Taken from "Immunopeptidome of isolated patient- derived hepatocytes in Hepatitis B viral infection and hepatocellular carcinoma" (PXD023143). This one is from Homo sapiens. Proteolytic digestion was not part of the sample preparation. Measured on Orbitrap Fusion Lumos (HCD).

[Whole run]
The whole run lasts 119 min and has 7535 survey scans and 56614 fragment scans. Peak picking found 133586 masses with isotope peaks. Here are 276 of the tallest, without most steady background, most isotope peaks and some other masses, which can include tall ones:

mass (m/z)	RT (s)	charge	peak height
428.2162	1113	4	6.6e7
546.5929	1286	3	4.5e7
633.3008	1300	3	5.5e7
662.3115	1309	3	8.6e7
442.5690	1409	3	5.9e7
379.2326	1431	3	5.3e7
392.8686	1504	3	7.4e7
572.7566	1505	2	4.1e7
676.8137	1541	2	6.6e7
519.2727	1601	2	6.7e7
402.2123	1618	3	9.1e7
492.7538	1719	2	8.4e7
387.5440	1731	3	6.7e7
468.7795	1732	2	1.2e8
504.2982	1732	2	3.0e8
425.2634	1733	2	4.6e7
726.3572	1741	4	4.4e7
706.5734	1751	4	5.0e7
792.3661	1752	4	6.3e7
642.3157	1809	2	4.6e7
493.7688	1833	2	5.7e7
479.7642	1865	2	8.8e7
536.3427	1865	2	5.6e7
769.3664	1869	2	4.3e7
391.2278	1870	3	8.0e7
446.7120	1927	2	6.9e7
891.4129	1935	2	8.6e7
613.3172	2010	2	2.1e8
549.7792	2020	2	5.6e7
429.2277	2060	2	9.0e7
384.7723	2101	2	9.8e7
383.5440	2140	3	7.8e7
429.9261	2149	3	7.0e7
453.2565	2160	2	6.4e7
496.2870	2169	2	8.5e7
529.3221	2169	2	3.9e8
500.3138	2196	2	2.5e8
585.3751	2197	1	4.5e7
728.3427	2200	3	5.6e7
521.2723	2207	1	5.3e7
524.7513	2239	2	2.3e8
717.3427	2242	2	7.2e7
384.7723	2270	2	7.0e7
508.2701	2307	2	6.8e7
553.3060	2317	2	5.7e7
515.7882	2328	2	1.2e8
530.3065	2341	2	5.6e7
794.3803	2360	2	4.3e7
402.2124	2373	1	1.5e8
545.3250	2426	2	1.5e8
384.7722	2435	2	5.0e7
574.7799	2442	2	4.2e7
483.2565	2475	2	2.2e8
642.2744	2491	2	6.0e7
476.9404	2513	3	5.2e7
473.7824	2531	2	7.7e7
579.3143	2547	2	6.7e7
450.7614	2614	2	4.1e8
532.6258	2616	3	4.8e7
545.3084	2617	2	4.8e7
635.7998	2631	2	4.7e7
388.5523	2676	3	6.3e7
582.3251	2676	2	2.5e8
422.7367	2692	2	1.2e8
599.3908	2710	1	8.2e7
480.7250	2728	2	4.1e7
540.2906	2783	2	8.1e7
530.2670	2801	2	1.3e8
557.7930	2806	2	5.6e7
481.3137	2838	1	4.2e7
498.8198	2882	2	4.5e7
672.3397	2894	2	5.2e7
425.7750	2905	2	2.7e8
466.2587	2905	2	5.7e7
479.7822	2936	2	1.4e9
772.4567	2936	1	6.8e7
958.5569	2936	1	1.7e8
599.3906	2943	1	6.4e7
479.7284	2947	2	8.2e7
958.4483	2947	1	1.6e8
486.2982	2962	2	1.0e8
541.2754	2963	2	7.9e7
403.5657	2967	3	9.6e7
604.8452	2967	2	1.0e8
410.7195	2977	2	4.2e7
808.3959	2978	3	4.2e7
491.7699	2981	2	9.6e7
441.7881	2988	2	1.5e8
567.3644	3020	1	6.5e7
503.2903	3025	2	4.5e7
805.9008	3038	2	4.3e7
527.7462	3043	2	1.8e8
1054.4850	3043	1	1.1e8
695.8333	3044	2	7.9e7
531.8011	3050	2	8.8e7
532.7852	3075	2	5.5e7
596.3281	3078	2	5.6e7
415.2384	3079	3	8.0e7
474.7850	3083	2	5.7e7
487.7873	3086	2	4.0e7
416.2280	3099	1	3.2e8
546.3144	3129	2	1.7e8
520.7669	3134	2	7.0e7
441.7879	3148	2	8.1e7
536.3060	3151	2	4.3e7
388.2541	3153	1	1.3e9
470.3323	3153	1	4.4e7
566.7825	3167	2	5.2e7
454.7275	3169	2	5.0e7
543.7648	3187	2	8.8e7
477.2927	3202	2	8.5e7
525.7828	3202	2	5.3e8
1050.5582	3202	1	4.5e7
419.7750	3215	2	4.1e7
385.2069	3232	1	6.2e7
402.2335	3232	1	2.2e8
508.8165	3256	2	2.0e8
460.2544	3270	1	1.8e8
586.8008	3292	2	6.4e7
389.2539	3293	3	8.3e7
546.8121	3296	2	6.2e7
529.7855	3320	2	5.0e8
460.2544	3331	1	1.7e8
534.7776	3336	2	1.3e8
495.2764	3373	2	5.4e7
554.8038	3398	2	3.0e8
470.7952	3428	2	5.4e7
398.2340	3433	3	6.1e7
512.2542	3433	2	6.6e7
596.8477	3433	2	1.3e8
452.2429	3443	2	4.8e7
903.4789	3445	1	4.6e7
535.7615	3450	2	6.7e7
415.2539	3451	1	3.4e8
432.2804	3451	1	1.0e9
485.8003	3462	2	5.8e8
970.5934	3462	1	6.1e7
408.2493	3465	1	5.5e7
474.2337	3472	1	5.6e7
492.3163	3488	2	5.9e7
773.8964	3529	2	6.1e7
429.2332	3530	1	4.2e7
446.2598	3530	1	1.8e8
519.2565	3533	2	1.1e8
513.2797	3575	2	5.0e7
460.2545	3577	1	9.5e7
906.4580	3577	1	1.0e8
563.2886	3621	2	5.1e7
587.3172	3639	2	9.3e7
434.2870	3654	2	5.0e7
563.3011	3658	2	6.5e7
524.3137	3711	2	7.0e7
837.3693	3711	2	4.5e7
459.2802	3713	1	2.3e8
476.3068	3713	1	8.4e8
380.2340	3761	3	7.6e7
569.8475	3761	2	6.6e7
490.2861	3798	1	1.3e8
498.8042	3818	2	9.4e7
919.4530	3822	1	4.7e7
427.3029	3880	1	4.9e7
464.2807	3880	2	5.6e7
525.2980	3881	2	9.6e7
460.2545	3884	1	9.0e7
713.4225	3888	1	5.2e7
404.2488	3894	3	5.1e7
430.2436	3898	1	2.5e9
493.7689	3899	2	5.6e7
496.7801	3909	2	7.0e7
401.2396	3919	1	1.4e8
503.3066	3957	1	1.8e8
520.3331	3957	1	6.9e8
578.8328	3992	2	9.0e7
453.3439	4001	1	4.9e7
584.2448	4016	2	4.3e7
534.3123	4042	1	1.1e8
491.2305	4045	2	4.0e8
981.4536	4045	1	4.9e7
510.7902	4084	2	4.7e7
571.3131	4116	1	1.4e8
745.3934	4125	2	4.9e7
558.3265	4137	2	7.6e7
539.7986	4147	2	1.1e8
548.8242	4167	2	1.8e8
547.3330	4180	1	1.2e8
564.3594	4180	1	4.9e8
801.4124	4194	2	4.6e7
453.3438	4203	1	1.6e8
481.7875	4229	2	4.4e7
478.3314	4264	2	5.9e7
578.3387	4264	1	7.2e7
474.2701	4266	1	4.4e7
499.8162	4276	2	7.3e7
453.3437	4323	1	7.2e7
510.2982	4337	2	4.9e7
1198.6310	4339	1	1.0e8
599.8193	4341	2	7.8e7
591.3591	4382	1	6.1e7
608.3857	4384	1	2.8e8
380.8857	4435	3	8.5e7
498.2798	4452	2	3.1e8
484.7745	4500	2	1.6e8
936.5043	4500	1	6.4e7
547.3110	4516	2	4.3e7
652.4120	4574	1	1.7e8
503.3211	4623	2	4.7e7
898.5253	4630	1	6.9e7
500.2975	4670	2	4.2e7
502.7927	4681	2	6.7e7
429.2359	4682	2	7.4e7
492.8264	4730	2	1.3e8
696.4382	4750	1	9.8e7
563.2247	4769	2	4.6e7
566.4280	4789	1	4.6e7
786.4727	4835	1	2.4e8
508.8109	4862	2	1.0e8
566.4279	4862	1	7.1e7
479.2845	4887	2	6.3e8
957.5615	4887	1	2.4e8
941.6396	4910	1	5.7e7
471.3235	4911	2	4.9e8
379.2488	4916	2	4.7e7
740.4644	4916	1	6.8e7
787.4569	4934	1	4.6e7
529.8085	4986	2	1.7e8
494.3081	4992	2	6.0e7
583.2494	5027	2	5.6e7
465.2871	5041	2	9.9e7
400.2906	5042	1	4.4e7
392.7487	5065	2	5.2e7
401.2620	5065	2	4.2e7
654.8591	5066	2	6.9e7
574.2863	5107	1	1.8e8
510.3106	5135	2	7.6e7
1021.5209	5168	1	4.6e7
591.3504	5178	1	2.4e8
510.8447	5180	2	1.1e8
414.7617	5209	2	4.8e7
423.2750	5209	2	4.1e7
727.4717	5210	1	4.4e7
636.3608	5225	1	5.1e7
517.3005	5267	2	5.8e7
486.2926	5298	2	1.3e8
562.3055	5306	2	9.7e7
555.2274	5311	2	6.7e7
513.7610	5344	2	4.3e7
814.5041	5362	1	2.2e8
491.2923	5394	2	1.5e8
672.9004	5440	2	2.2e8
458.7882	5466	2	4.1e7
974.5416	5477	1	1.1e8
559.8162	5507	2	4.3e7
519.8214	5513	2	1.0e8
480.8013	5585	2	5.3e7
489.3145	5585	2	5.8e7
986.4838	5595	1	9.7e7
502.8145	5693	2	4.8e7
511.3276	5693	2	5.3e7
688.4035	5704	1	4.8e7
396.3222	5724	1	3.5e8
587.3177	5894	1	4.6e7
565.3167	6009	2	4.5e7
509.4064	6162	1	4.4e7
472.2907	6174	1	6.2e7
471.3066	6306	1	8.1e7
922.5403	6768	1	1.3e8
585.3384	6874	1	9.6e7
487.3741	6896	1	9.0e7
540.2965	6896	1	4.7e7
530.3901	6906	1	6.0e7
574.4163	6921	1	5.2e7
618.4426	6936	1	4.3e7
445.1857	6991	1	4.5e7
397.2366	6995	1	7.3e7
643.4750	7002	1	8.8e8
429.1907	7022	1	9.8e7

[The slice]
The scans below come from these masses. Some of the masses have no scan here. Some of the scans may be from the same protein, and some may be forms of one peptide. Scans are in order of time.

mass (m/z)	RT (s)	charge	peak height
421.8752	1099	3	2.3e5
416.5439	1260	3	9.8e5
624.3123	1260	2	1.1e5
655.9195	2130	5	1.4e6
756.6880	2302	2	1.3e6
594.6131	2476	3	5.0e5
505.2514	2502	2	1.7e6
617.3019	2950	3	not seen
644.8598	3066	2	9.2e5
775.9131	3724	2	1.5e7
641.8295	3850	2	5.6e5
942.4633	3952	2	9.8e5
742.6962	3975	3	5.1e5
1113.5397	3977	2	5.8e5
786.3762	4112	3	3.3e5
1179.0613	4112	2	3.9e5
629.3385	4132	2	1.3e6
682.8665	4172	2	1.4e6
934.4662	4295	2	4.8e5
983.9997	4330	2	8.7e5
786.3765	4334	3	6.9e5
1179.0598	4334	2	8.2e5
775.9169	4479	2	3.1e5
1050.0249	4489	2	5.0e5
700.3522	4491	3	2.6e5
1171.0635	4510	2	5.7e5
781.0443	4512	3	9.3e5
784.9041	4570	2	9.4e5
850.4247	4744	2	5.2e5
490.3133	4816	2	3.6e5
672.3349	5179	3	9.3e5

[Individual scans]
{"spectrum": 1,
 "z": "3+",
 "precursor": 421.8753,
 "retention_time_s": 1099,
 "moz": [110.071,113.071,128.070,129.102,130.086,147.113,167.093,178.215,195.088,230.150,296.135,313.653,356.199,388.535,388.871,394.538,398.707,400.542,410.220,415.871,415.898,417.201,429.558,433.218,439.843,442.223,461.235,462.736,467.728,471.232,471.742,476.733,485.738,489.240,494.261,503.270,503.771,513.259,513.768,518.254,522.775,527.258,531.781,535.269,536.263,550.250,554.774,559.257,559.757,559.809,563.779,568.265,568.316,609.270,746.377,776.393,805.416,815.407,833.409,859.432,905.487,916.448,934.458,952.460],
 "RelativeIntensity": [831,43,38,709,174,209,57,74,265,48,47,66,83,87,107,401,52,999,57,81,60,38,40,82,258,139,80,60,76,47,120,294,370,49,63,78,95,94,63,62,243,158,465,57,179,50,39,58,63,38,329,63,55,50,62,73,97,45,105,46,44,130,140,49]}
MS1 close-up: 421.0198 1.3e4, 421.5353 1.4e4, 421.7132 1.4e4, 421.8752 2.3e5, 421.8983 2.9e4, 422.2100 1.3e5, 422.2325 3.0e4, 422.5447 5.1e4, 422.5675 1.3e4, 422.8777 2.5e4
Best match: HGTSSRIGSSM[+15.9949]K
ID confidence: very high, 99%
Assigned peaks: y1 = 147.113; y10++ = 535.269; y11++ = 563.779; b2 = 195.088; b3 = 296.135; b6++ = 313.653; b8++ = 398.707; b9++ = 442.223; b10++ = 485.738; b11++ = 559.257; y1-H2O = 129.102; y1-NH3 = 130.086; y2-CH4SO = 230.150; y5-CH4SO = 461.235; y10-CH4SO++ = 503.270; y11-CH4SO++ = 531.781; y11-H2O++ = 554.774; b6-NH3 = 609.270; b9-H2O++ = 433.218; b10-H2O = 952.460; b10-H2O++ = 476.733; b11-H2O++ = 550.250; a2 = 167.093; precursor-CH4SO+++ = 400.542; precursor-H2O+++ = 415.871; Imm-H = 110.071; y10-CH4SO++ isotope = 503.771; b11++ isotope = 559.757

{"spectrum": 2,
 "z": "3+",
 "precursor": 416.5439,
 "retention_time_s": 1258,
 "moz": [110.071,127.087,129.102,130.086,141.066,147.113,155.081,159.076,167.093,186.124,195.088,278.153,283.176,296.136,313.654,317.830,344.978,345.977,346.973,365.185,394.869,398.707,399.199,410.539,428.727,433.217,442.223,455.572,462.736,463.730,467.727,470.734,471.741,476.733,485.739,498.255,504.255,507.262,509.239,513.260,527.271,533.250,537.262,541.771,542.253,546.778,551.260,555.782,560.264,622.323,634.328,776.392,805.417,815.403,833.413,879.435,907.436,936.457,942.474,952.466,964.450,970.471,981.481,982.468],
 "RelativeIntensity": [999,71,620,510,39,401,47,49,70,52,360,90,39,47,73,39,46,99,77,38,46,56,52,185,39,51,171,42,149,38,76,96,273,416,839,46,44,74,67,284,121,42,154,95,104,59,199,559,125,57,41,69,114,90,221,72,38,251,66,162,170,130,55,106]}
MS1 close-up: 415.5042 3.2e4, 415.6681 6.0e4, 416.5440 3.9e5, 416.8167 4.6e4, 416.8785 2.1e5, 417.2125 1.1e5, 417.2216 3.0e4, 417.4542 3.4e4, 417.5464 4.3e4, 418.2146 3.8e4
Relative to scan 1, this peptide measures about 15.99 Da lighter. Recurring here: that scan's b2, b3, b6++, b8++, b9++, b10++ and y1. Moved by the same mass, divided by the ion's charge: that scan's b11++ to 551.260, y10++ to 527.271, y11++ to 555.782.
Best match: HGTSSRIGSSMK
ID confidence: very high, 99%
Assigned peaks: y1 = 147.113; y2 = 278.153; y3 = 365.185; y5 = 509.239; y6 = 622.323; y10++ = 527.271; y11++ = 555.782; b2 = 195.088; b3 = 296.136; b6++ = 313.654; b8++ = 398.707; b9++ = 442.223; b10 = 970.471; b10++ = 485.739; b11++ = 551.260; y1-H2O = 129.102; y1-NH3 = 130.086; y11-H2O++ = 546.778; b9-H2O++ = 433.217; b10-H2O = 952.466; b10-H2O++ = 476.733; b11-H2O++ = 542.253; a2 = 167.093; a10 = 942.474; precursor-H2O+++ = 410.539; internal-GT-H2O = 141.066; internal-GT = 159.076; Imm-H = 110.071

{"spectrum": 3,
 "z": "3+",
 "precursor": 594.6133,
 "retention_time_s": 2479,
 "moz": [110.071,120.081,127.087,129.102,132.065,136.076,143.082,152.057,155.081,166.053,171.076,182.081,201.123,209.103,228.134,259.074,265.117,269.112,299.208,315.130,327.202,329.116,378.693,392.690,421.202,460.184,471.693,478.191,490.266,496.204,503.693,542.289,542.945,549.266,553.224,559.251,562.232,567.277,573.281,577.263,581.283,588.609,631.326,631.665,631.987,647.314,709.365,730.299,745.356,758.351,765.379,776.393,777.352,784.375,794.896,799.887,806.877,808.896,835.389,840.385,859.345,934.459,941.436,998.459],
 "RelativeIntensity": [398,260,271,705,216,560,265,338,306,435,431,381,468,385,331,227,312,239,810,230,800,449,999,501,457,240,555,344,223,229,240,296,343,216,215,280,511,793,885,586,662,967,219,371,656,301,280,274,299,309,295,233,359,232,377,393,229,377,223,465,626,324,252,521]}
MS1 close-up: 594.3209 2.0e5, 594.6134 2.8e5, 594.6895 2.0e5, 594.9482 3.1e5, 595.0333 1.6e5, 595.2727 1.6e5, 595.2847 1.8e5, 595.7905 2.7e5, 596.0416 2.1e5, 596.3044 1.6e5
Best match: DLDRFHGTSSRIGSSM[+15.9949]
ID confidence: high, 90%
Assigned peaks: y1 = 166.053; y8 = 840.385; y9 = 941.436; y10 = 998.459; y14++ = 777.352; b5 = 647.314; b6 = 784.375; b6++ = 392.690; b7++ = 421.202; b14++ = 765.379; b15++ = 808.896; y8-CH4SO = 776.393; y10-CH4SO = 934.459; y11-H2O++ = 559.251; b15-H2O++ = 799.887; a2 = 201.123; precursor-CH4SO+++ = 573.281; precursor-H2O+++ = 588.609; Imm-H = 110.071; Imm-F = 120.081

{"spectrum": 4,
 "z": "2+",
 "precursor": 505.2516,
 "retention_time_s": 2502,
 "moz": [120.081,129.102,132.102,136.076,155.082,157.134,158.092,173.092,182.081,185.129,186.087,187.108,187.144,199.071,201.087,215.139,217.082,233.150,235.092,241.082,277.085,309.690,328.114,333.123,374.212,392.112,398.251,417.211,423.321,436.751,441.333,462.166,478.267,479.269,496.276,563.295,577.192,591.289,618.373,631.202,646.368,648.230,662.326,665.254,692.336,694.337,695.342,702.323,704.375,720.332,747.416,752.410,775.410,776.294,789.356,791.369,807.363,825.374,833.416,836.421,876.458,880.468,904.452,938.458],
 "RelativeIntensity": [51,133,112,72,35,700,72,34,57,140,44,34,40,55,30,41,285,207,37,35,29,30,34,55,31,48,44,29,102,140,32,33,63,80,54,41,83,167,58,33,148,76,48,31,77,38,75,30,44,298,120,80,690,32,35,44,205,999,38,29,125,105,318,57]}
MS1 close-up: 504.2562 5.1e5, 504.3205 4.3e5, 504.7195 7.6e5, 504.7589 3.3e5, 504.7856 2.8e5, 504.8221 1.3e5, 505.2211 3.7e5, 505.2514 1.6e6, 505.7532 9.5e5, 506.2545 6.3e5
Best match: AIGRTFEES
ID confidence: very high, 99%
Assigned peaks: y2 = 235.092; y7 = 825.374; y8 = 938.458; b2 = 185.129; b4 = 398.251; b6 = 646.368; b7 = 775.410; b8 = 904.452; y2-H2O = 217.082; y7-H2O = 807.363; a2 = 157.134; a6 = 618.373; a7 = 747.416; a8 = 876.458; Imm-F = 120.081
Likely also present: NAM[+15.9949]EDAQTL (2+), giving y1 = 132.102; b2 = 186.087; y2 = 233.150; b3 = 333.123; b4 = 462.166; b5 = 577.192; b6 = 648.230

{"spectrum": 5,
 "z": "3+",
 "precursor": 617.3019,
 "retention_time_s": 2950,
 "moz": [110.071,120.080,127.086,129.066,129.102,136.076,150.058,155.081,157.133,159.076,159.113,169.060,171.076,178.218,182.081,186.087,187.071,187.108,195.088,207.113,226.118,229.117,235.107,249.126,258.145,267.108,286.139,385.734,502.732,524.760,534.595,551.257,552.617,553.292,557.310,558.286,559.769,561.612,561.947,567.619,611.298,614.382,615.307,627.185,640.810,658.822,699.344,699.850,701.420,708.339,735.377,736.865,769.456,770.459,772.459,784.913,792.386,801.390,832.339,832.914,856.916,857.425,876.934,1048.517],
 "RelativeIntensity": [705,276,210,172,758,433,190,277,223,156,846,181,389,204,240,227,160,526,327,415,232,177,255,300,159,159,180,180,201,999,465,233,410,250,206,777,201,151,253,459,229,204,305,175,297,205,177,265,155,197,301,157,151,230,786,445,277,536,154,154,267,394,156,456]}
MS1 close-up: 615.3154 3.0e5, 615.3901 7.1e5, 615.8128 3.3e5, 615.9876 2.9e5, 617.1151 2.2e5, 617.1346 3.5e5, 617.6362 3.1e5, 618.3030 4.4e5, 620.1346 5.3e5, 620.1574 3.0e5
Relative to scan 2, this peptide measures about 602.27 Da heavier. The peaks in common include scan 2's b2 and b11++. Moved by the same mass, divided by the ion's charge: scan 2's y11++ to 856.916 (y17++ here).
Best match: HGTSSRIGSSMKSVGEVM
ID confidence: high, 90%
Assigned peaks: y1 = 150.058; y2 = 249.126; y17++ = 856.916; b2 = 195.088; b11++ = 551.257; b12++ = 615.307; b13++ = 658.822; b15++ = 736.865; b16++ = 801.390; b14-H2O++ = 699.344; b16-H2O++ = 792.386; precursor-H2O+++ = 611.298; internal-IGS = 258.145; internal-VGE = 286.139; Imm-H = 110.071; b14-H2O++ isotope = 699.850; y17++ isotope = 857.425

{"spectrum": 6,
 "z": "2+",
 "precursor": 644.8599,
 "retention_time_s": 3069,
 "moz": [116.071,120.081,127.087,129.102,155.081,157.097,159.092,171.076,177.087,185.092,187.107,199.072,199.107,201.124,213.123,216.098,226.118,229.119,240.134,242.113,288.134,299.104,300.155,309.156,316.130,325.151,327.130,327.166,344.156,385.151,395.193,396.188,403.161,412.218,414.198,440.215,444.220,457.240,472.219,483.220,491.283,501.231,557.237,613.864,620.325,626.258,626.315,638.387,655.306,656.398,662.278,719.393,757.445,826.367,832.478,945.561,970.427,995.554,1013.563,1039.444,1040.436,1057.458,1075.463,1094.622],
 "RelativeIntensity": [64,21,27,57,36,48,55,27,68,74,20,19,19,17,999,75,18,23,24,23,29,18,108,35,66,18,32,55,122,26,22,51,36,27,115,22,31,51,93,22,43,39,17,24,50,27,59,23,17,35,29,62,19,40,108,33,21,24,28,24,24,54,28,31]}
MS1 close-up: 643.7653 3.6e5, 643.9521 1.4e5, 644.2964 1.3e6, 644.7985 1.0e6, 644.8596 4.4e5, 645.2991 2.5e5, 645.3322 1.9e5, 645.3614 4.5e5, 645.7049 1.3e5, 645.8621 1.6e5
Best match: TNQILVEKSVTG
ID confidence: very high, 99%
Assigned peaks: y2 = 177.087; y5 = 491.283; y6 = 620.325; y7 = 719.393; y8 = 832.478; y9 = 945.561; b2 = 216.098; b3 = 344.156; b4 = 457.240; b9 = 1013.563; b2-NH3 = 199.072; b3-NH3 = 327.130; b4-NH3 = 440.215; b9-H2O = 995.554; b10-H2O = 1094.622

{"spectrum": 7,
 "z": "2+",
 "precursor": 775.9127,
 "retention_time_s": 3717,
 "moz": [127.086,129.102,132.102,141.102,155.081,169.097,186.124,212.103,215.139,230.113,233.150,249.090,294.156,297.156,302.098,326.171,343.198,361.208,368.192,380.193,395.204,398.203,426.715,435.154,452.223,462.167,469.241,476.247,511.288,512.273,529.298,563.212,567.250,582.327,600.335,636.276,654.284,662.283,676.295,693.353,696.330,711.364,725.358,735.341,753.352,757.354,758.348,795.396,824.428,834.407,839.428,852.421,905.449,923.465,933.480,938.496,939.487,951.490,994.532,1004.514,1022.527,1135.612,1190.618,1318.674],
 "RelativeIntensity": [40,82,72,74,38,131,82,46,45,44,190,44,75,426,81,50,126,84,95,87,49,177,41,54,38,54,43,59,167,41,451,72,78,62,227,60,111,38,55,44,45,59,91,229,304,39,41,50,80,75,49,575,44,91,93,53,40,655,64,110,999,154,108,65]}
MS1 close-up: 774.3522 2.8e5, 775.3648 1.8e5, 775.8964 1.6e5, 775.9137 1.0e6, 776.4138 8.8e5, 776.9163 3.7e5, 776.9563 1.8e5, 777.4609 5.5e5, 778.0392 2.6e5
Best match: GVHTGDSVVVAPAQTL
ID confidence: very high, 99%
Assigned peaks: y1 = 132.102; y2 = 233.150; y3 = 361.208; y5 = 529.298; y6 = 600.335; b3 = 294.156; b4 = 395.204; b5 = 452.223; b6 = 567.250; b7 = 654.284; b8 = 753.352; b9 = 852.421; b9++ = 426.715; b10 = 951.490; b10++ = 476.247; b11 = 1022.527; b13 = 1190.618; b14 = 1318.674; y2-H2O = 215.139; y3-H2O = 343.198; y5-H2O = 511.288; y5-NH3 = 512.273; y6-H2O = 582.327; b7-H2O = 636.276; b8-H2O = 735.341; b9-H2O = 834.407; b10-H2O = 933.480; b11-H2O = 1004.514; a2 = 129.102; a8 = 725.358; a9 = 824.428; a11 = 994.532; internal-AP-CO = 141.102; internal-AP = 169.097; internal-QT-H2O = 212.103; internal-QT = 230.113; internal-PAQ = 297.156; internal-APAQ = 368.192; internal-PAQT = 398.203

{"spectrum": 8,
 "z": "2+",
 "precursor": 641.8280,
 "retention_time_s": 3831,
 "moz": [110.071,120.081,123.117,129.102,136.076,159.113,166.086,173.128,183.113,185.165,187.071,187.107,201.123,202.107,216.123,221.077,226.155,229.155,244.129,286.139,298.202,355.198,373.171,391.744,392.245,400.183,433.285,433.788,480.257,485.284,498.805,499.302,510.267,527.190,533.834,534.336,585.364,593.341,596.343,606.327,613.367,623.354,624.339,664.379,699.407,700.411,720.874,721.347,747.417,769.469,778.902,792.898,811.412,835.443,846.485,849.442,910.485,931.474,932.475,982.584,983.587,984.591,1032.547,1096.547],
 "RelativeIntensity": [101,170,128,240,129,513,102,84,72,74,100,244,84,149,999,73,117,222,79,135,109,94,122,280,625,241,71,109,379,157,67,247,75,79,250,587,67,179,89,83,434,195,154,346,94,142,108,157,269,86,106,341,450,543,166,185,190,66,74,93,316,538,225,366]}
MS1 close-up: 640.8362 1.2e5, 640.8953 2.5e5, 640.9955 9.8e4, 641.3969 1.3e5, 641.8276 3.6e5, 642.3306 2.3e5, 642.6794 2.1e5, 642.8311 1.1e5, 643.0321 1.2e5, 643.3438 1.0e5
Best match: SVGEVM[+15.9949]AIGRTF
ID confidence: very high, 99%
Assigned peaks: y1 = 166.086; y4 = 480.257; y5 = 593.341; y6 = 664.379; y7 = 811.412; y8 = 910.485; y10 = 1096.547; b2 = 187.107; b3 = 244.129; b4 = 373.171; y7-CH4SO = 747.417; y8-CH4SO = 846.485; y10-CH4SO = 1032.547; a2 = 159.113; internal-VGE = 286.139; Imm-F = 120.081

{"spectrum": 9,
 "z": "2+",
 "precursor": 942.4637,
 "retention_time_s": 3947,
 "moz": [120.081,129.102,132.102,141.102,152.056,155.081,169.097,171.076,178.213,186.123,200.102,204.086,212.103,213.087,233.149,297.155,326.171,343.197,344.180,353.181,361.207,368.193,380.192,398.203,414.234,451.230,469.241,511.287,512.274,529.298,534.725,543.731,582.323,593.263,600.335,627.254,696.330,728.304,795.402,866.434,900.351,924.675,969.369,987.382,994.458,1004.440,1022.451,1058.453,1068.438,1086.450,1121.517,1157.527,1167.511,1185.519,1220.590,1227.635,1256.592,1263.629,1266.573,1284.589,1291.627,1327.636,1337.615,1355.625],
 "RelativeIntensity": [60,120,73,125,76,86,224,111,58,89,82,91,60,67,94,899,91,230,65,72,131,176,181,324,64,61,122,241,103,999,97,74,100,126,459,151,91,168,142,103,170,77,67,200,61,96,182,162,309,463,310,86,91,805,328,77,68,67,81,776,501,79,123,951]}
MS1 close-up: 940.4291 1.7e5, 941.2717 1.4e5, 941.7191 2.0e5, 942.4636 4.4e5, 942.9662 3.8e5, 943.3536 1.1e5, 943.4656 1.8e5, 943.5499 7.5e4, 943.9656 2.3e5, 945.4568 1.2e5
Against scan 7, this peptide measures about 333.10 Da heavier. Recurring here: that scan's y1, y2, y3, y5 and y6. Moved by the same mass: that scan's b3 to 627.254 (b6 here), b4 to 728.304 (b7 here), b6 to 900.351 (b9 here), b7 to 987.382 (b10 here), b8 to 1086.450 (b11 here).
Best match: DAM[+15.9949]GVHTGDSVVVAPAQTL
ID confidence: very high, 99%
Assigned peaks: y1 = 132.102; y2 = 233.149; y3 = 361.207; y5 = 529.298; y6 = 600.335; b6 = 627.254; b7 = 728.304; b9 = 900.351; b10 = 987.382; b11 = 1086.450; b11++ = 543.731; b12 = 1185.519; b12++ = 593.263; b13 = 1284.589; b14 = 1355.625; y3-H2O = 343.197; y3-NH3 = 344.180; y4-H2O = 414.234; y5-H2O = 511.287; y5-NH3 = 512.274; y6-H2O = 582.323; b10-H2O = 969.369; b11-CH4SO = 1022.451; b11-H2O = 1068.438; b11-H2O++ = 534.725; b12-CH4SO = 1121.517; b12-H2O = 1167.511; b13-CH4SO = 1220.590; b13-H2O = 1266.573; b14-CH4SO = 1291.627; b14-H2O = 1337.615; a11 = 1058.453; a12 = 1157.527; a13 = 1256.592; a14 = 1327.636; internal-AP-CO = 141.102; internal-AP = 169.097; internal-AQ = 200.102; internal-PAQ = 297.155; internal-APAQ = 368.193; internal-PAQT = 398.203

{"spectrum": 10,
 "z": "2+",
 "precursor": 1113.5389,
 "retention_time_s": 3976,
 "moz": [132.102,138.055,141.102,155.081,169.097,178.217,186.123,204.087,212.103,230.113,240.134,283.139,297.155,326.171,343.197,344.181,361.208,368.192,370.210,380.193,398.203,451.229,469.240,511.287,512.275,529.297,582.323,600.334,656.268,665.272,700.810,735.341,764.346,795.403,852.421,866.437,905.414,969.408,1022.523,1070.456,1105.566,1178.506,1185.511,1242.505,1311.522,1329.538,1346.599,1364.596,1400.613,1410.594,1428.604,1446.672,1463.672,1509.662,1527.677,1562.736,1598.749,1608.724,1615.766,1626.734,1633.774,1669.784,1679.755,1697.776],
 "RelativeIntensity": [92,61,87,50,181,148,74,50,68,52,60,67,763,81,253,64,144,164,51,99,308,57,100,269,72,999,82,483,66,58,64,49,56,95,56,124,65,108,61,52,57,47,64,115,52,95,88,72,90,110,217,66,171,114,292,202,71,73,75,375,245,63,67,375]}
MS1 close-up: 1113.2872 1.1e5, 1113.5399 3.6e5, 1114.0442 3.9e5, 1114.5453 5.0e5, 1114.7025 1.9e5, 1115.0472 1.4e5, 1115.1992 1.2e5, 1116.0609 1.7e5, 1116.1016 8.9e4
Relative to scan 9, this peptide measures about 342.15 Da heavier. Shared peaks include that scan's y1, y3, y5 and y6. Shifted by that mass: that scan's b6 to 969.408 (b9 here), b7 to 1070.456 (b10 here), b9 to 1242.505 (b12 here), b10 to 1329.538 (b13 here), b11 to 1428.604 (b14 here).
Best match: ENVDAM[+15.9949]GVHTGDSVVVAPAQTL
ID confidence: high, 90%
Assigned peaks: y1 = 132.102; y3 = 361.208; y5 = 529.297; y6 = 600.334; b9 = 969.408; b10 = 1070.456; b12 = 1242.505; b13 = 1329.538; b13++ = 665.272; b14 = 1428.604; b15 = 1527.677; b15++ = 764.346; b16 = 1626.734; b17 = 1697.776; y3-H2O = 343.197; y3-NH3 = 344.181; y5-H2O = 511.287; y5-NH3 = 512.275; y6-H2O = 582.323; b9-CH4SO = 905.414; b12-CH4SO = 1178.506; b13-H2O = 1311.522; b13-H2O++ = 656.268; b14-H2O = 1410.594; b15-CH4SO = 1463.672; b15-H2O = 1509.662; b16-CH4SO = 1562.736; b16-H2O = 1608.724; b17-CH4SO = 1633.774; b17-H2O = 1679.755; a14 = 1400.613; a16 = 1598.749; a17 = 1669.784; internal-AP-CO = 141.102; internal-AP = 169.097; internal-QT-H2O = 212.103; internal-QT = 230.113; internal-APA = 240.134; internal-PAQ = 297.155; internal-APAQ = 368.192; internal-PAQT = 398.203

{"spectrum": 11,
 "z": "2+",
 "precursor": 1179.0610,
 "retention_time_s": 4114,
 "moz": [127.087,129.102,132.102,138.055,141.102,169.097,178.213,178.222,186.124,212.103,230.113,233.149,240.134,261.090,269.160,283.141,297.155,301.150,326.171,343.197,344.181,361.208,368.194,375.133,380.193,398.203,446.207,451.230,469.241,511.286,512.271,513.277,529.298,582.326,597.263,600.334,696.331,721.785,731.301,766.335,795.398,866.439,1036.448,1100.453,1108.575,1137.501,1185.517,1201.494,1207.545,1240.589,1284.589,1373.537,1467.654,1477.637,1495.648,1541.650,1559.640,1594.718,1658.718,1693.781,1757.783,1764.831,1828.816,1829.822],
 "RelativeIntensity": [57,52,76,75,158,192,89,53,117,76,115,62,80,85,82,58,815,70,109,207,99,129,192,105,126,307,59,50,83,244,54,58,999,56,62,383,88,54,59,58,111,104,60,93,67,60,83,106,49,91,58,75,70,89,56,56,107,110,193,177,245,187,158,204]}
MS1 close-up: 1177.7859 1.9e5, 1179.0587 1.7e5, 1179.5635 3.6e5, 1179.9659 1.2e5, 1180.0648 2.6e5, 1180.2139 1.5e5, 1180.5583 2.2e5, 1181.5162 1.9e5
Compared with scan 10, the neutral mass is about 131.04 Da heavier. The peaks in common include scan 10's y1, y3, y5 and y6. Moved by the same mass: scan 10's b9 to 1100.453 (b10 here), b10 to 1201.494 (b11 here), b12 to 1373.537 (b13 here), b14 to 1559.640 (b15 here), b15 to 1658.718 (b16 here).
Best match: MENVDAM[+15.9949]GVHTGDSVVVAPAQTL
ID confidence: very high, 99%
Assigned peaks: y1 = 132.102; y2 = 233.149; y3 = 361.208; y5 = 529.298; y6 = 600.334; b2 = 261.090; b3 = 375.133; b10 = 1100.453; b11 = 1201.494; b13 = 1373.537; b15 = 1559.640; b16 = 1658.718; b17 = 1757.783; b18 = 1828.816; y3-H2O = 343.197; y3-NH3 = 344.181; y5-H2O = 511.286; y5-NH3 = 512.271; y6-H2O = 582.326; b10-CH4SO = 1036.448; b11-CH4SO = 1137.501; b14-H2O++ = 721.785; b15-CH4SO = 1495.648; b16-CH4SO = 1594.718; b17-CH4SO = 1693.781; b18-CH4SO = 1764.831; internal-AP-CO = 141.102; internal-AP = 169.097; internal-QT-H2O = 212.103; internal-QT = 230.113; internal-APA = 240.134; internal-AQT-H2O = 283.141; internal-PAQ = 297.155; internal-AQT = 301.150; internal-APAQ = 368.194; internal-PAQT = 398.203; b18 isotope = 1829.822

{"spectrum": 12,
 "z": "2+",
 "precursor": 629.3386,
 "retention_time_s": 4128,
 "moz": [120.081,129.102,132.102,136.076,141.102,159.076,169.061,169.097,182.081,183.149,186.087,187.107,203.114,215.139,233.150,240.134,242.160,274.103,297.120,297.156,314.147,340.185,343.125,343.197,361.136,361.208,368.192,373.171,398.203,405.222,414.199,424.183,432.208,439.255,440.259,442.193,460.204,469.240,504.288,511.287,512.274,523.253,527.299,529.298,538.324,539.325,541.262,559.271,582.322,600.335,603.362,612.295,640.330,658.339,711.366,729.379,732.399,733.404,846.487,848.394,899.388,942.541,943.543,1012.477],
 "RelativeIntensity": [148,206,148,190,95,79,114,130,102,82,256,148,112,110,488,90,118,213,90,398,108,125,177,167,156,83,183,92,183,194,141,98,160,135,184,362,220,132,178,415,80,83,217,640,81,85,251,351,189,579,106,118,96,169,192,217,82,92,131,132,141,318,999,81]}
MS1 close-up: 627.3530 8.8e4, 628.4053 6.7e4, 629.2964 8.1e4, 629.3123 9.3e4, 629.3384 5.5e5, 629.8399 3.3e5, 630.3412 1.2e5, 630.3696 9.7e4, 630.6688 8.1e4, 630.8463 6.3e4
Compared with scan 7, this peptide measures about 293.15 Da lighter. Recurring here: that scan's y1, y2, y3, y5 and y6. Moved by the same mass: scan 7's b5 to 159.076 (b2 here), b6 to 274.103 (b3 here), b7 to 361.136 (b4 here), b8 to 460.204 (b5 here), b9 to 559.271 (b6 here).
Best match: TGDSVVVAPAQTL
ID confidence: very high, 99%
Assigned peaks: y1 = 132.102; y2 = 233.150; y3 = 361.208; y5 = 529.298; y6 = 600.335; b2 = 159.076; b3 = 274.103; b4 = 361.136; b5 = 460.204; b6 = 559.271; b7 = 658.339; b8 = 729.379; y2-H2O = 215.139; y3-H2O = 343.197; y5-H2O = 511.287; y5-NH3 = 512.274; y6-H2O = 582.322; b4-H2O = 343.125; b5-H2O = 442.193; b6-H2O = 541.262; b7-H2O = 640.330; b8-H2O = 711.366; a5 = 432.208; internal-AP-CO = 141.102; internal-AP = 169.097; internal-SV = 187.107; internal-APA = 240.134; internal-PAQ = 297.156; internal-APAQ = 368.192; internal-PAQT = 398.203

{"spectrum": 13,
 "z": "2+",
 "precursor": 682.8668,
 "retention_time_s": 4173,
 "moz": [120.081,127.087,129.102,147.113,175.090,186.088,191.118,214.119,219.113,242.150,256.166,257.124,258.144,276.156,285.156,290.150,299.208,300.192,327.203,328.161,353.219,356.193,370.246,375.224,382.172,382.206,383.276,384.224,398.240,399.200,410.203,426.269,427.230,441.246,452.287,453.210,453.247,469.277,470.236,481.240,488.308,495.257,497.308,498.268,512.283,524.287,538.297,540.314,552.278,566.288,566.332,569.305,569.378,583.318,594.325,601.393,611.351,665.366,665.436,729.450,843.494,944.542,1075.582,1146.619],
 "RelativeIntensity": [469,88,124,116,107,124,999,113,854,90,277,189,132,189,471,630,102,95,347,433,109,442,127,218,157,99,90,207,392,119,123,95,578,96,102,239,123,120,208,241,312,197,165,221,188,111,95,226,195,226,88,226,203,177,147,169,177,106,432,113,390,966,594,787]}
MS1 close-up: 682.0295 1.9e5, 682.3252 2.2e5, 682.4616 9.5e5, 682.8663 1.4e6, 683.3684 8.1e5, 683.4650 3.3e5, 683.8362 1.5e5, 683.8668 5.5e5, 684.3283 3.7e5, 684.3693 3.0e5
Best match: AFAMTNQILVEK
ID confidence: very high, 99%
Assigned peaks: y1 = 147.113; y2 = 276.156; y3 = 375.224; y4 = 488.308; y5 = 601.393; y6 = 729.450; y7 = 843.494; y8 = 944.542; y9 = 1075.582; y9++ = 538.297; y10 = 1146.619; b2 = 219.113; b3 = 290.150; y1-H2O = 129.102; y2-H2O = 258.144; a2 = 191.118; internal-QI = 242.150; internal-NQI = 356.193; internal-NQIL = 469.277; Imm-F = 120.081

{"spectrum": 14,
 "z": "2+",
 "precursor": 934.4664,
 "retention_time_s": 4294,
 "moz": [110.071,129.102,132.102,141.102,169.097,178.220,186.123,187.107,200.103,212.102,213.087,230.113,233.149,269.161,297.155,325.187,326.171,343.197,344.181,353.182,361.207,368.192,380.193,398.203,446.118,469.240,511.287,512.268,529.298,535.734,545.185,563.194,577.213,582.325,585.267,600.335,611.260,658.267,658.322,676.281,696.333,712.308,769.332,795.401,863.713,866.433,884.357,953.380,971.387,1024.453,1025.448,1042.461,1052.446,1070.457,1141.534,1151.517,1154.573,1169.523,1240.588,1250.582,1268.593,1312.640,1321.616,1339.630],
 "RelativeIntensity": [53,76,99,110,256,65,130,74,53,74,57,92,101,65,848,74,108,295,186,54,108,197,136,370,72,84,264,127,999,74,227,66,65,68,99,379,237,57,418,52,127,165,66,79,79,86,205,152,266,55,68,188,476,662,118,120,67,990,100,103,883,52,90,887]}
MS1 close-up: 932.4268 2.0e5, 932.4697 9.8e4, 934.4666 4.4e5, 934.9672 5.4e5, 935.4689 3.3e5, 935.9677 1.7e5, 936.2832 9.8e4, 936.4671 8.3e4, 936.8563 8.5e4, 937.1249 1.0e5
Compared with scan 9, this peptide measures about 15.99 Da lighter. Recurring here: scan 9's y1, y2, y3, y5 and y6. Moved by the same mass: scan 9's b6 to 611.260, b7 to 712.308, b9 to 884.357, b10 to 971.387, b11 to 1070.457.
Best match: DAMGVHTGDSVVVAPAQTL
ID confidence: very high, 99%
Assigned peaks: y1 = 132.102; y2 = 233.149; y3 = 361.207; y5 = 529.298; y6 = 600.335; b6 = 611.260; b7 = 712.308; b8 = 769.332; b9 = 884.357; b10 = 971.387; b11 = 1070.457; b11++ = 535.734; b12 = 1169.523; b12++ = 585.267; b13 = 1268.593; b14 = 1339.630; y3-H2O = 343.197; y3-NH3 = 344.181; y5-H2O = 511.287; y5-NH3 = 512.268; y6-H2O = 582.325; b10-H2O = 953.380; b11-H2O = 1052.446; b12-H2O = 1151.517; b13-H2O = 1250.582; b14-H2O = 1321.616; a11 = 1042.461; a12 = 1141.534; internal-AP-CO = 141.102; internal-AP = 169.097; internal-SV = 187.107; internal-AQ = 200.103; internal-QT-H2O = 212.102; internal-QT = 230.113; internal-PAQ = 297.155; internal-APAQ = 368.192; internal-PAQT = 398.203; Imm-H = 110.071

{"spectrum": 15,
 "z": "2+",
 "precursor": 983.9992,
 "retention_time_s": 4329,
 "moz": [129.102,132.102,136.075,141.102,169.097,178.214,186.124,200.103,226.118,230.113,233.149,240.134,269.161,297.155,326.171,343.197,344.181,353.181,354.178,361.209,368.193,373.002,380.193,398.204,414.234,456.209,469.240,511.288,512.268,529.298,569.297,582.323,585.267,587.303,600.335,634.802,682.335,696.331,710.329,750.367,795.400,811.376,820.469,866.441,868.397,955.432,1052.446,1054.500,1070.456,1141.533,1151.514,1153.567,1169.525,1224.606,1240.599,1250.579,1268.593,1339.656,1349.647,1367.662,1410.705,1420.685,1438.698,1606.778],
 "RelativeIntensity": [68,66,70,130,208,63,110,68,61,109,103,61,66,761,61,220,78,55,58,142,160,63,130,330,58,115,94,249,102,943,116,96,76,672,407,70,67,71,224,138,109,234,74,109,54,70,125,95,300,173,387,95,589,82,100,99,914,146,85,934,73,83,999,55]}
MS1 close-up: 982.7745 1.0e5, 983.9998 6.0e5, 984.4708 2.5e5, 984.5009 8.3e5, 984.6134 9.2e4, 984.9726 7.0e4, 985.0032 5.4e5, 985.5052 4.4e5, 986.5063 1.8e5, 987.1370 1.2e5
Relative to scan 14, the neutral mass is about 99.07 Da heavier. The peaks in common include scan 14's y1, y2, y3, y5 and y6. Shifted by that mass: that scan's b6 to 710.329 (b7 here), b7 to 811.376 (b8 here), b8 to 868.397 (b9 here), b10 to 1070.456 (b11 here), b11 to 1169.525 (b12 here).
Best match: VDAMGVHTGDSVVVAPAQTL
ID confidence: very high, 99%
Assigned peaks: y1 = 132.102; y2 = 233.149; y3 = 361.209; y5 = 529.298; y6 = 600.335; b7 = 710.329; b8 = 811.376; b9 = 868.397; b11 = 1070.456; b12 = 1169.525; b12++ = 585.267; b13 = 1268.593; b13++ = 634.802; b14 = 1367.662; b15 = 1438.698; b17 = 1606.778; y3-H2O = 343.197; y3-NH3 = 344.181; y4-H2O = 414.234; y5-H2O = 511.288; y5-NH3 = 512.268; y6-H2O = 582.323; b11-H2O = 1052.446; b12-H2O = 1151.514; b13-H2O = 1250.579; b14-H2O = 1349.647; b15-H2O = 1420.685; a7 = 682.335; a12 = 1141.533; a13 = 1240.599; a15 = 1410.705; internal-AP-CO = 141.102; internal-AP = 169.097; internal-AQ = 200.103; internal-QT = 230.113; internal-APA = 240.134; internal-PAQ = 297.155; internal-APAQ = 368.193; internal-PAQT = 398.204

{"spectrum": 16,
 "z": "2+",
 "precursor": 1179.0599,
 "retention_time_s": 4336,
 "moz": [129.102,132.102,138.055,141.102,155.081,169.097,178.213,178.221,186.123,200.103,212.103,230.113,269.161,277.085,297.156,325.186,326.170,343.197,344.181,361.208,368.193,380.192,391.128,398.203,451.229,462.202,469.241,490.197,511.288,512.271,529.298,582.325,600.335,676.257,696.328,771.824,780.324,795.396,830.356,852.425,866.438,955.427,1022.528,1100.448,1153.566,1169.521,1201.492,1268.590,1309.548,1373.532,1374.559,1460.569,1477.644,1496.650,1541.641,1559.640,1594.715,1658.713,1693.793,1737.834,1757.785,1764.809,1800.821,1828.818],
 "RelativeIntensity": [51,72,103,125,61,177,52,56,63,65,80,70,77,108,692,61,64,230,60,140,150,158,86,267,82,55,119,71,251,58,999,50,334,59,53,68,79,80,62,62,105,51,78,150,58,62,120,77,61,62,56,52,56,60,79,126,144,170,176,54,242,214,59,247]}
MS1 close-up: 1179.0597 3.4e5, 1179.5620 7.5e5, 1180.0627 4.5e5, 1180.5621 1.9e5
The same precursor as scan 11, but 4 min later. A modification may sit on another residue here, which would move the fragments between the two sites. Recurring here: scan 11's b15, b16, b17, b18, y1, y3, y5 and y6.
Best match: M[+15.9949]ENVDAMGVHTGDSVVVAPAQTL
ID confidence: very high, 99%
Assigned peaks: y1 = 132.102; y3 = 361.208; y5 = 529.298; y6 = 600.335; b2 = 277.085; b3 = 391.128; b4 = 490.197; b6 = 676.257; b10 = 1100.448; b11 = 1201.492; b13 = 1373.532; b14 = 1460.569; b15 = 1559.640; b15++ = 780.324; b16 = 1658.713; b17 = 1757.785; b18 = 1828.818; y3-H2O = 343.197; y3-NH3 = 344.181; y5-H2O = 511.288; y5-NH3 = 512.271; y6-H2O = 582.325; b13-CH4SO = 1309.548; b15-H2O = 1541.641; b16-CH4SO = 1594.715; b17-CH4SO = 1693.793; b18-CH4SO = 1764.809; a4 = 462.202; a18 = 1800.821; internal-AP-CO = 141.102; internal-AP = 169.097; internal-AQ = 200.103; internal-QT-H2O = 212.103; internal-QT = 230.113; internal-PAQ = 297.156; internal-APAQ = 368.193; internal-PAQT = 398.203

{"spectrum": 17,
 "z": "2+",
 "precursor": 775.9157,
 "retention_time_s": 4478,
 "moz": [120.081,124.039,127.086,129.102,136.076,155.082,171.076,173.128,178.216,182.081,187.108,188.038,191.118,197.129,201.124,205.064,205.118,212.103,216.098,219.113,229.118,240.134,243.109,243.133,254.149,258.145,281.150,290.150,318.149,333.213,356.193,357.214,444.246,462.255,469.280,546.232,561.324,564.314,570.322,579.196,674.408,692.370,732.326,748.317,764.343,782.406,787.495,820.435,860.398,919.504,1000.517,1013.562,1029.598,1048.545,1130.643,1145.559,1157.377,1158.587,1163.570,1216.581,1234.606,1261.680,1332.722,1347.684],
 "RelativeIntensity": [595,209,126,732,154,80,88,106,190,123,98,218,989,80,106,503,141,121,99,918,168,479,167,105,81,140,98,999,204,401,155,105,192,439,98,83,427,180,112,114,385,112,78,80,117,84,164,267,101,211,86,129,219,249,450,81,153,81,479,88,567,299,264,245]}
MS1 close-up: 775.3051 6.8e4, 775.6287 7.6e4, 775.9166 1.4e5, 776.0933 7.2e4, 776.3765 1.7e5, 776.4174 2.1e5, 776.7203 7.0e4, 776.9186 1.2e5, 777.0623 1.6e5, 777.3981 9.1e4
Against scan 13, the neutral mass is about 186.10 Da heavier. Recurring here: that scan's b2 and b3. Shifted by that mass: scan 13's y1 to 333.213 (y3 here), y2 to 462.255 (y4 here), y3 to 561.324 (y5 here), y4 to 674.408 (y6 here), y5 to 787.495 (y7 here).
Best match: AFAMTNQILVEKSV
ID confidence: very high, 99%
Assigned peaks: y2 = 205.118; y3 = 333.213; y4 = 462.255; y5 = 561.324; y6 = 674.408; y7 = 787.495; y9 = 1029.598; y10 = 1130.643; y11 = 1261.680; y12 = 1332.722; b2 = 219.113; b3 = 290.150; b7 = 764.343; y2-H2O = 187.108; y4-H2O = 444.246; b8-NH3 = 860.398; a2 = 191.118; internal-VE-CO = 201.124; internal-TN = 216.098; internal-VE = 229.118; internal-EK-H2O = 240.134; internal-NQ = 243.109; internal-EK = 258.145; internal-NQI = 356.193; internal-VEK = 357.214; internal-NQIL = 469.280; Imm-F = 120.081
Likely also present: GM[+15.9949]IADEVQQRFEL (2+), giving b2 = 205.064; b3 = 318.149; y4 = 564.314; y5 = 692.370; b7 = 732.326; y6 = 820.435; y7 = 919.504; y8 = 1048.545; y9 = 1163.570; y10 = 1234.606; y11 = 1347.684

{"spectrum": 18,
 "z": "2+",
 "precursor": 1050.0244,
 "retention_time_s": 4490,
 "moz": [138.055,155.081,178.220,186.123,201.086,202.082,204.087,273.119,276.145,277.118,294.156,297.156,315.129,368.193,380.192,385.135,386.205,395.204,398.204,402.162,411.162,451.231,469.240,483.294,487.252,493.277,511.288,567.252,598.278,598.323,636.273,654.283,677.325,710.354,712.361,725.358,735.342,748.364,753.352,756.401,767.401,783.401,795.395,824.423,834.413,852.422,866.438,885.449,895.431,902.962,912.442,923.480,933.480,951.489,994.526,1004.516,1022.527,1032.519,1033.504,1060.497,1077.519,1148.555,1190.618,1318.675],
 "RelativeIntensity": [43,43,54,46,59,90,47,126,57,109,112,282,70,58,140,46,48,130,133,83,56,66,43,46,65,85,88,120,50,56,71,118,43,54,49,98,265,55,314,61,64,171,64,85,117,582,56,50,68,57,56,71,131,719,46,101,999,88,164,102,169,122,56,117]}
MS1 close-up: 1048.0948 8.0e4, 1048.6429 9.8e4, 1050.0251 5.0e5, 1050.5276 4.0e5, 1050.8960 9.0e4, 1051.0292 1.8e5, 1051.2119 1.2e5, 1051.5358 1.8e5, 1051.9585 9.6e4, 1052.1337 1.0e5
Against scan 7, the neutral mass is about 548.22 Da heavier. Recurring here: scan 7's b6, b7, b8, b9, b10, b11, b13 and b14. Moved by the same mass: that scan's y5 to 1077.519 (y10 here), y6 to 1148.555 (y11 here).
Best match: GVHTGDSVVVAPAQTLSNAEF
ID confidence: very high, 99%
Assigned peaks: y10 = 1077.519; y11 = 1148.555; b3 = 294.156; b4 = 395.204; b6 = 567.252; b7 = 654.283; b8 = 753.352; b9 = 852.422; b10 = 951.489; b11 = 1022.527; b13 = 1190.618; b14 = 1318.675; b19++ = 902.962; y2-H2O = 277.118; y10-NH3 = 1060.497; b3-H2O = 276.145; b7-H2O = 636.273; b8-H2O = 735.342; b9-H2O = 834.413; b10-H2O = 933.480; b11-H2O = 1004.516; a8 = 725.358; a9 = 824.423; a11 = 994.526; internal-AE = 201.086; internal-SN = 202.082; internal-SNA = 273.119; internal-PAQ = 297.156; internal-NAE = 315.129; internal-APAQ = 368.193; internal-LSNA = 386.205; internal-PAQT = 398.204; internal-SNAE = 402.162; internal-HTGD = 411.162; internal-PAQTL = 511.288; internal-PAQTLS = 598.323

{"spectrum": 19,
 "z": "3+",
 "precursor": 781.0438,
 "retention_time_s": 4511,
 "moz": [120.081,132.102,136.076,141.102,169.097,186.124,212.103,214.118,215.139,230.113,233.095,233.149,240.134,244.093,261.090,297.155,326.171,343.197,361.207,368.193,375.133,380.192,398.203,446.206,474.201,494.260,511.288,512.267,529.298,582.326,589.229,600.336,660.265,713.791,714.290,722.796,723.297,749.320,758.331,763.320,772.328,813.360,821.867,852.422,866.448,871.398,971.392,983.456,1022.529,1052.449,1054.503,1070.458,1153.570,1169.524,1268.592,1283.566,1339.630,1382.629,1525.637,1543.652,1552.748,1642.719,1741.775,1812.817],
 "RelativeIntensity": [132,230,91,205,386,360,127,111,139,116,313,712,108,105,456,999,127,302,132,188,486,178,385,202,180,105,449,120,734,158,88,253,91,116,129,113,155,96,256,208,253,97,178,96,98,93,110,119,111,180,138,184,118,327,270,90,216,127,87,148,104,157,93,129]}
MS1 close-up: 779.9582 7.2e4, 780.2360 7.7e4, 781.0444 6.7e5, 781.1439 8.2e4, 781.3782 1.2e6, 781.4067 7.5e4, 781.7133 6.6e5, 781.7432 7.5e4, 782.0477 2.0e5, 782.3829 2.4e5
Against scan 16, the neutral mass is about 16.00 Da lighter. The peaks in common include scan 16's y1, y3, y5 and y6. Shifted by that mass: that scan's b2 to 261.090, b3 to 375.133, b4 to 474.201, b6 to 660.265, b15 to 1543.652.
Best match: MENVDAMGVHTGDSVVVAPAQTL
ID confidence: very high, 99%
Assigned peaks: y1 = 132.102; y2 = 233.149; y3 = 361.207; y5 = 529.298; y6 = 600.336; b2 = 261.090; b3 = 375.133; b4 = 474.201; b5 = 589.229; b6 = 660.265; b14++ = 722.796; b15 = 1543.652; b15++ = 772.328; b16 = 1642.719; b16++ = 821.867; b17 = 1741.775; b17++ = 871.398; b18 = 1812.817; y2-H2O = 215.139; y3-H2O = 343.197; y5-H2O = 511.288; y5-NH3 = 512.267; y6-H2O = 582.326; b14-H2O++ = 713.791; b15-H2O = 1525.637; b15-H2O++ = 763.320; a2 = 233.095; a4 = 446.206; internal-AP-CO = 141.102; internal-AP = 169.097; internal-NV-CO = 186.124; internal-QT-H2O = 212.103; internal-NV = 214.118; internal-QT = 230.113; internal-APA = 240.134; internal-EN = 244.093; internal-PAQ = 297.155; internal-APAQ = 368.193; internal-PAQT = 398.203; b14-H2O++ isotope = 714.290; b14++ isotope = 723.297

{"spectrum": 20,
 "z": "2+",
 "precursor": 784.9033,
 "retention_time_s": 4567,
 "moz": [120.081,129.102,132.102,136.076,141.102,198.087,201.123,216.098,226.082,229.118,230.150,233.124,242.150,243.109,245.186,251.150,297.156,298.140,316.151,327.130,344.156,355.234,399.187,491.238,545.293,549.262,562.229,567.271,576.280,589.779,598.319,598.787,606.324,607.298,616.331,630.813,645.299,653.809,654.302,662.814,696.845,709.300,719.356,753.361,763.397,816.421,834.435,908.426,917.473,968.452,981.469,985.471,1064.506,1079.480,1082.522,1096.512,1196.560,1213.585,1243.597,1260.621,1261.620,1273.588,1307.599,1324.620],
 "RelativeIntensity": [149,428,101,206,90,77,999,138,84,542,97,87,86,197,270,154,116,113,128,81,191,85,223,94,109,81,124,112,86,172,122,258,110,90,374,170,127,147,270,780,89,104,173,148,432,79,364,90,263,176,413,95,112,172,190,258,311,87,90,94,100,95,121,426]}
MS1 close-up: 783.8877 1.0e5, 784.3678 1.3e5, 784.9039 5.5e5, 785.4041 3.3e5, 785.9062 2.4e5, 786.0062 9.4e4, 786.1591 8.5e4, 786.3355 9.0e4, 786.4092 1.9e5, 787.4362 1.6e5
Best match: DLSTKAFAM[+15.9949]TNQIL
ID confidence: very high, 99%
Assigned peaks: y1 = 132.102; y2 = 245.186; b2 = 229.118; b3 = 316.151; b5 = 545.293; b6 = 616.331; b7 = 763.397; b8 = 834.435; b9 = 981.469; b9++ = 491.238; b10 = 1082.522; b11 = 1196.560; b11++ = 598.787; b12 = 1324.620; b12++ = 662.814; b13++ = 719.356; y3-H2O = 355.234; b3-H2O = 298.140; b4-H2O = 399.187; b6-H2O = 598.319; b8-H2O = 816.421; b9-CH4SO = 917.473; b10-H2O = 1064.506; b11-H2O++ = 589.779; b12-CH4SO = 1260.621; b12-NH3 = 1307.599; b12-H2O++ = 653.809; b12-NH3++ = 654.302; a2 = 201.123; internal-TN-H2O = 198.087; internal-TN = 216.098; internal-TK = 230.150; internal-QI = 242.150; internal-NQ = 243.109; internal-TNQ = 344.156; Imm-F = 120.081; b12-CH4SO isotope = 1261.620

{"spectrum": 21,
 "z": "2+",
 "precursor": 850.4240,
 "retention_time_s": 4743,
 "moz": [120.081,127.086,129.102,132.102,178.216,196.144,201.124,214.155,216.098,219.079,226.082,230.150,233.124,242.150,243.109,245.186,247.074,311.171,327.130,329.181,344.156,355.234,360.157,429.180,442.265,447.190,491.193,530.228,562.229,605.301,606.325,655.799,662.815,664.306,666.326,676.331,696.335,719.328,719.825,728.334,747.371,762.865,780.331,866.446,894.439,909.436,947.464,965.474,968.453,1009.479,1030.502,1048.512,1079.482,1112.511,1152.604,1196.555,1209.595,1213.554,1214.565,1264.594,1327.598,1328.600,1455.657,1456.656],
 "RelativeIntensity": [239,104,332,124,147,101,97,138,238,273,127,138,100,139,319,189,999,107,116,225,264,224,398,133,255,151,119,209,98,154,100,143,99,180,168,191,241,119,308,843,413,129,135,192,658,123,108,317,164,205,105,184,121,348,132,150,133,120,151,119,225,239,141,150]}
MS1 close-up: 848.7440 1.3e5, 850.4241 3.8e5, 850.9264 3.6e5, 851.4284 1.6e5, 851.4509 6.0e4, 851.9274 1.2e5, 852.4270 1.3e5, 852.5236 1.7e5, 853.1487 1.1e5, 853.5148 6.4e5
Against scan 20, the neutral mass is about 131.04 Da heavier. Shared peaks include that scan's y1 and y2. Shifted by that mass: scan 20's b2 to 360.157 (b3 here), b3 to 447.190 (b4 here), b5 to 676.331 (b6 here), b6 to 747.371 (b7 here), b7 to 894.439 (b8 here).
Best match: MDLSTKAFAM[+15.9949]TNQIL
ID confidence: very high, 99%
Assigned peaks: y1 = 132.102; y2 = 245.186; y10 = 1152.604; b2 = 247.074; b3 = 360.157; b4 = 447.190; b6 = 676.331; b7 = 747.371; b8 = 894.439; b9 = 965.474; b10 = 1112.511; b11 = 1213.554; b12 = 1327.598; b12++ = 664.306; b13 = 1455.657; b13++ = 728.334; y3-H2O = 355.234; b4-H2O = 429.180; b5-H2O = 530.228; b9-H2O = 947.464; b10-CH4SO = 1048.512; b12-NH3++ = 655.799; b13-H2O++ = 719.328; b13-NH3++ = 719.825; a2 = 219.079; a8 = 866.446; internal-LS = 201.124; internal-QI-CO = 214.155; internal-TN = 216.098; internal-TK = 230.150; internal-QI = 242.150; internal-NQ = 243.109; internal-TNQ = 344.156; internal-M[+15.9949]TNQ = 491.193; Imm-F = 120.081; b11 isotope = 1214.565; b12 isotope = 1328.600; b13 isotope = 1456.656

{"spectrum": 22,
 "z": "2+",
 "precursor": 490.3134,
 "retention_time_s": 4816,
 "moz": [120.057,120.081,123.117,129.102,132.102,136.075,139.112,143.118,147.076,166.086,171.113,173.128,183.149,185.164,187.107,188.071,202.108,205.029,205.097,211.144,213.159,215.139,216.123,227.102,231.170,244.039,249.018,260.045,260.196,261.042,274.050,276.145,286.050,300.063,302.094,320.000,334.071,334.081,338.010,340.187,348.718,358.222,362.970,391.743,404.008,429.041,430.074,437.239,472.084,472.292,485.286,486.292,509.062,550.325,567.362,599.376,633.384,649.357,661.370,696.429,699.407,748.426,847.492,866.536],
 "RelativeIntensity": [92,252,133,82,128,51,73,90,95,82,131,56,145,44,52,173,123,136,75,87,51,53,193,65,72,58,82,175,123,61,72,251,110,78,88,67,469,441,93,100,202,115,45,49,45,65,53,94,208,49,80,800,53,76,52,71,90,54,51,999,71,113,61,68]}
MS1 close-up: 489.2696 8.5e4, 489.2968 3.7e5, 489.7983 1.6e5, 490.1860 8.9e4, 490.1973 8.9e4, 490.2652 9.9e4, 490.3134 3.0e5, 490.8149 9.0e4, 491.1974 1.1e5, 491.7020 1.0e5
Best match: LGIPLPEIK
ID confidence: very high, 99%
Assigned peaks: y2 = 260.196; y4 = 486.292; y5 = 599.376; y6 = 696.429; y6++ = 348.718; y8 = 866.536; b2 = 171.113; y1-H2O = 129.102; a2 = 143.118; internal-LPE = 340.187; internal-PLPE = 437.239; internal-PLPEI = 550.325

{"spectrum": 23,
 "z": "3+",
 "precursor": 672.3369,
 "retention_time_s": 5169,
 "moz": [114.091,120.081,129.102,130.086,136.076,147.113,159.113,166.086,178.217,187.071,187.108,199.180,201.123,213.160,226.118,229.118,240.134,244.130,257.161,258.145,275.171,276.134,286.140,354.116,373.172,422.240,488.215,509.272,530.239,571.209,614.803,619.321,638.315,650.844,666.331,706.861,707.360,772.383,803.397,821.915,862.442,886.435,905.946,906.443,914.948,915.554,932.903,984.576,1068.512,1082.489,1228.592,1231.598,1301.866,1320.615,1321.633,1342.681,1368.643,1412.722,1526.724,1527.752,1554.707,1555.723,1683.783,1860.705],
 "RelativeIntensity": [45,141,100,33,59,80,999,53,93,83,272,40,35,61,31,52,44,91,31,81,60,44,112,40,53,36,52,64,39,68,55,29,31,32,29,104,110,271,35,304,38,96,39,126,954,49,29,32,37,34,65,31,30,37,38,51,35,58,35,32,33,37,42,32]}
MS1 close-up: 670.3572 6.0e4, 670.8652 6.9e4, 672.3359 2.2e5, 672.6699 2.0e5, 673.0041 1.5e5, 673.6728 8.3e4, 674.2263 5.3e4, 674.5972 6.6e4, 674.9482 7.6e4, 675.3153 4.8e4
Against scan 8, this peptide measures about 732.35 Da heavier. Recurring here: scan 8's b2, b3 and b4.
Best match: SVGEVMAIGRTFEESFQK
ID confidence: very high, 99%
Assigned peaks: y1 = 147.113; y2 = 275.171; y3 = 422.240; y4 = 509.272; y5 = 638.315; y10 = 1228.592; y10++ = 614.803; y12 = 1412.722; y12++ = 706.861; y13++ = 772.383; y14++ = 821.915; y15++ = 886.435; y16++ = 914.948; b2 = 187.108; b3 = 244.130; b4 = 373.172; y1-H2O = 129.102; y1-NH3 = 130.086; y2-H2O = 257.161; y2-NH3 = 258.145; y13-NH3 = 1526.724; y16-H2O++ = 905.946; y16-NH3++ = 906.443; b3-H2O = 226.118; a2 = 159.113; precursor-H2O+++ = 666.331; internal-GE = 187.071; internal-EV-CO = 201.123; internal-EV = 229.118; internal-FQ = 276.134; internal-VGE = 286.140; Imm-F = 120.081; y12++ isotope = 707.360

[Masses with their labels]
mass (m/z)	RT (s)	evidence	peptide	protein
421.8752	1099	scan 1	HGTSSRIGSSM[+15.9949]K	CPS1
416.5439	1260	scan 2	HGTSSRIGSSMK	CPS1
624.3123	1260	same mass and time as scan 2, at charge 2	HGTSSRIGSSMK	CPS1
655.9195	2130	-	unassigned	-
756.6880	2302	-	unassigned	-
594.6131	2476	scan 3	DLDRFHGTSSRIGSSM[+15.9949]	CPS1
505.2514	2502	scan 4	AIGRTFEES	CPS1
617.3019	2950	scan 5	HGTSSRIGSSMKSVGEVM	CPS1
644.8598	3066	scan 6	TNQILVEKSVTG	CPS1
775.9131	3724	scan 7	GVHTGDSVVVAPAQTL	CPS1
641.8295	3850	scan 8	SVGEVM[+15.9949]AIGRTF	CPS1
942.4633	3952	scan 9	DAM[+15.9949]GVHTGDSVVVAPAQTL	CPS1
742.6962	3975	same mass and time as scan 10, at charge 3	ENVDAM[+15.9949]GVHTGDSVVVAPAQTL	CPS1
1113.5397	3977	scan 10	ENVDAM[+15.9949]GVHTGDSVVVAPAQTL	CPS1
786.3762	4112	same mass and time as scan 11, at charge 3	MENVDAM[+15.9949]GVHTGDSVVVAPAQTL	CPS1
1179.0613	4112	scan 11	MENVDAM[+15.9949]GVHTGDSVVVAPAQTL	CPS1
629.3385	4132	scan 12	TGDSVVVAPAQTL	CPS1
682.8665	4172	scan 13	AFAMTNQILVEK	CPS1
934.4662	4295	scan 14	DAMGVHTGDSVVVAPAQTL	CPS1
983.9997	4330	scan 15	VDAMGVHTGDSVVVAPAQTL	CPS1
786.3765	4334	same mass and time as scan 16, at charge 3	M[+15.9949]ENVDAMGVHTGDSVVVAPAQTL	CPS1
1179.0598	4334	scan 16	M[+15.9949]ENVDAMGVHTGDSVVVAPAQTL	CPS1
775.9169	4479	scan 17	AFAMTNQILVEKSV	CPS1
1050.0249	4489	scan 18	GVHTGDSVVVAPAQTLSNAEF	CPS1
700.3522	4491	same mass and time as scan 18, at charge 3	GVHTGDSVVVAPAQTLSNAEF	CPS1
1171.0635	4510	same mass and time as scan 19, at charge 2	MENVDAMGVHTGDSVVVAPAQTL	CPS1
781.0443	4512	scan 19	MENVDAMGVHTGDSVVVAPAQTL	CPS1
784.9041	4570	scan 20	DLSTKAFAM[+15.9949]TNQIL	CPS1
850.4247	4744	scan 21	MDLSTKAFAM[+15.9949]TNQIL	CPS1
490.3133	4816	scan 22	LGIPLPEIK	CPS1
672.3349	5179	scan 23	SVGEVMAIGRTFEESFQK	CPS1

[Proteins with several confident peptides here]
- Scans 1, 2, 3, 4, 5, 6, 7, 8, 9, 10, 11, 12, 13, 14, 15, 16, 17, 18, 19, 20, 21, 22 and 23: 19 peptides of Carbamoyl-phosphate synthase [ammonia], mitochondrial (CPS1, P31327). These scans cover residues 607-628, 650-677, 743-751 and 777-811 of its 1500 residues.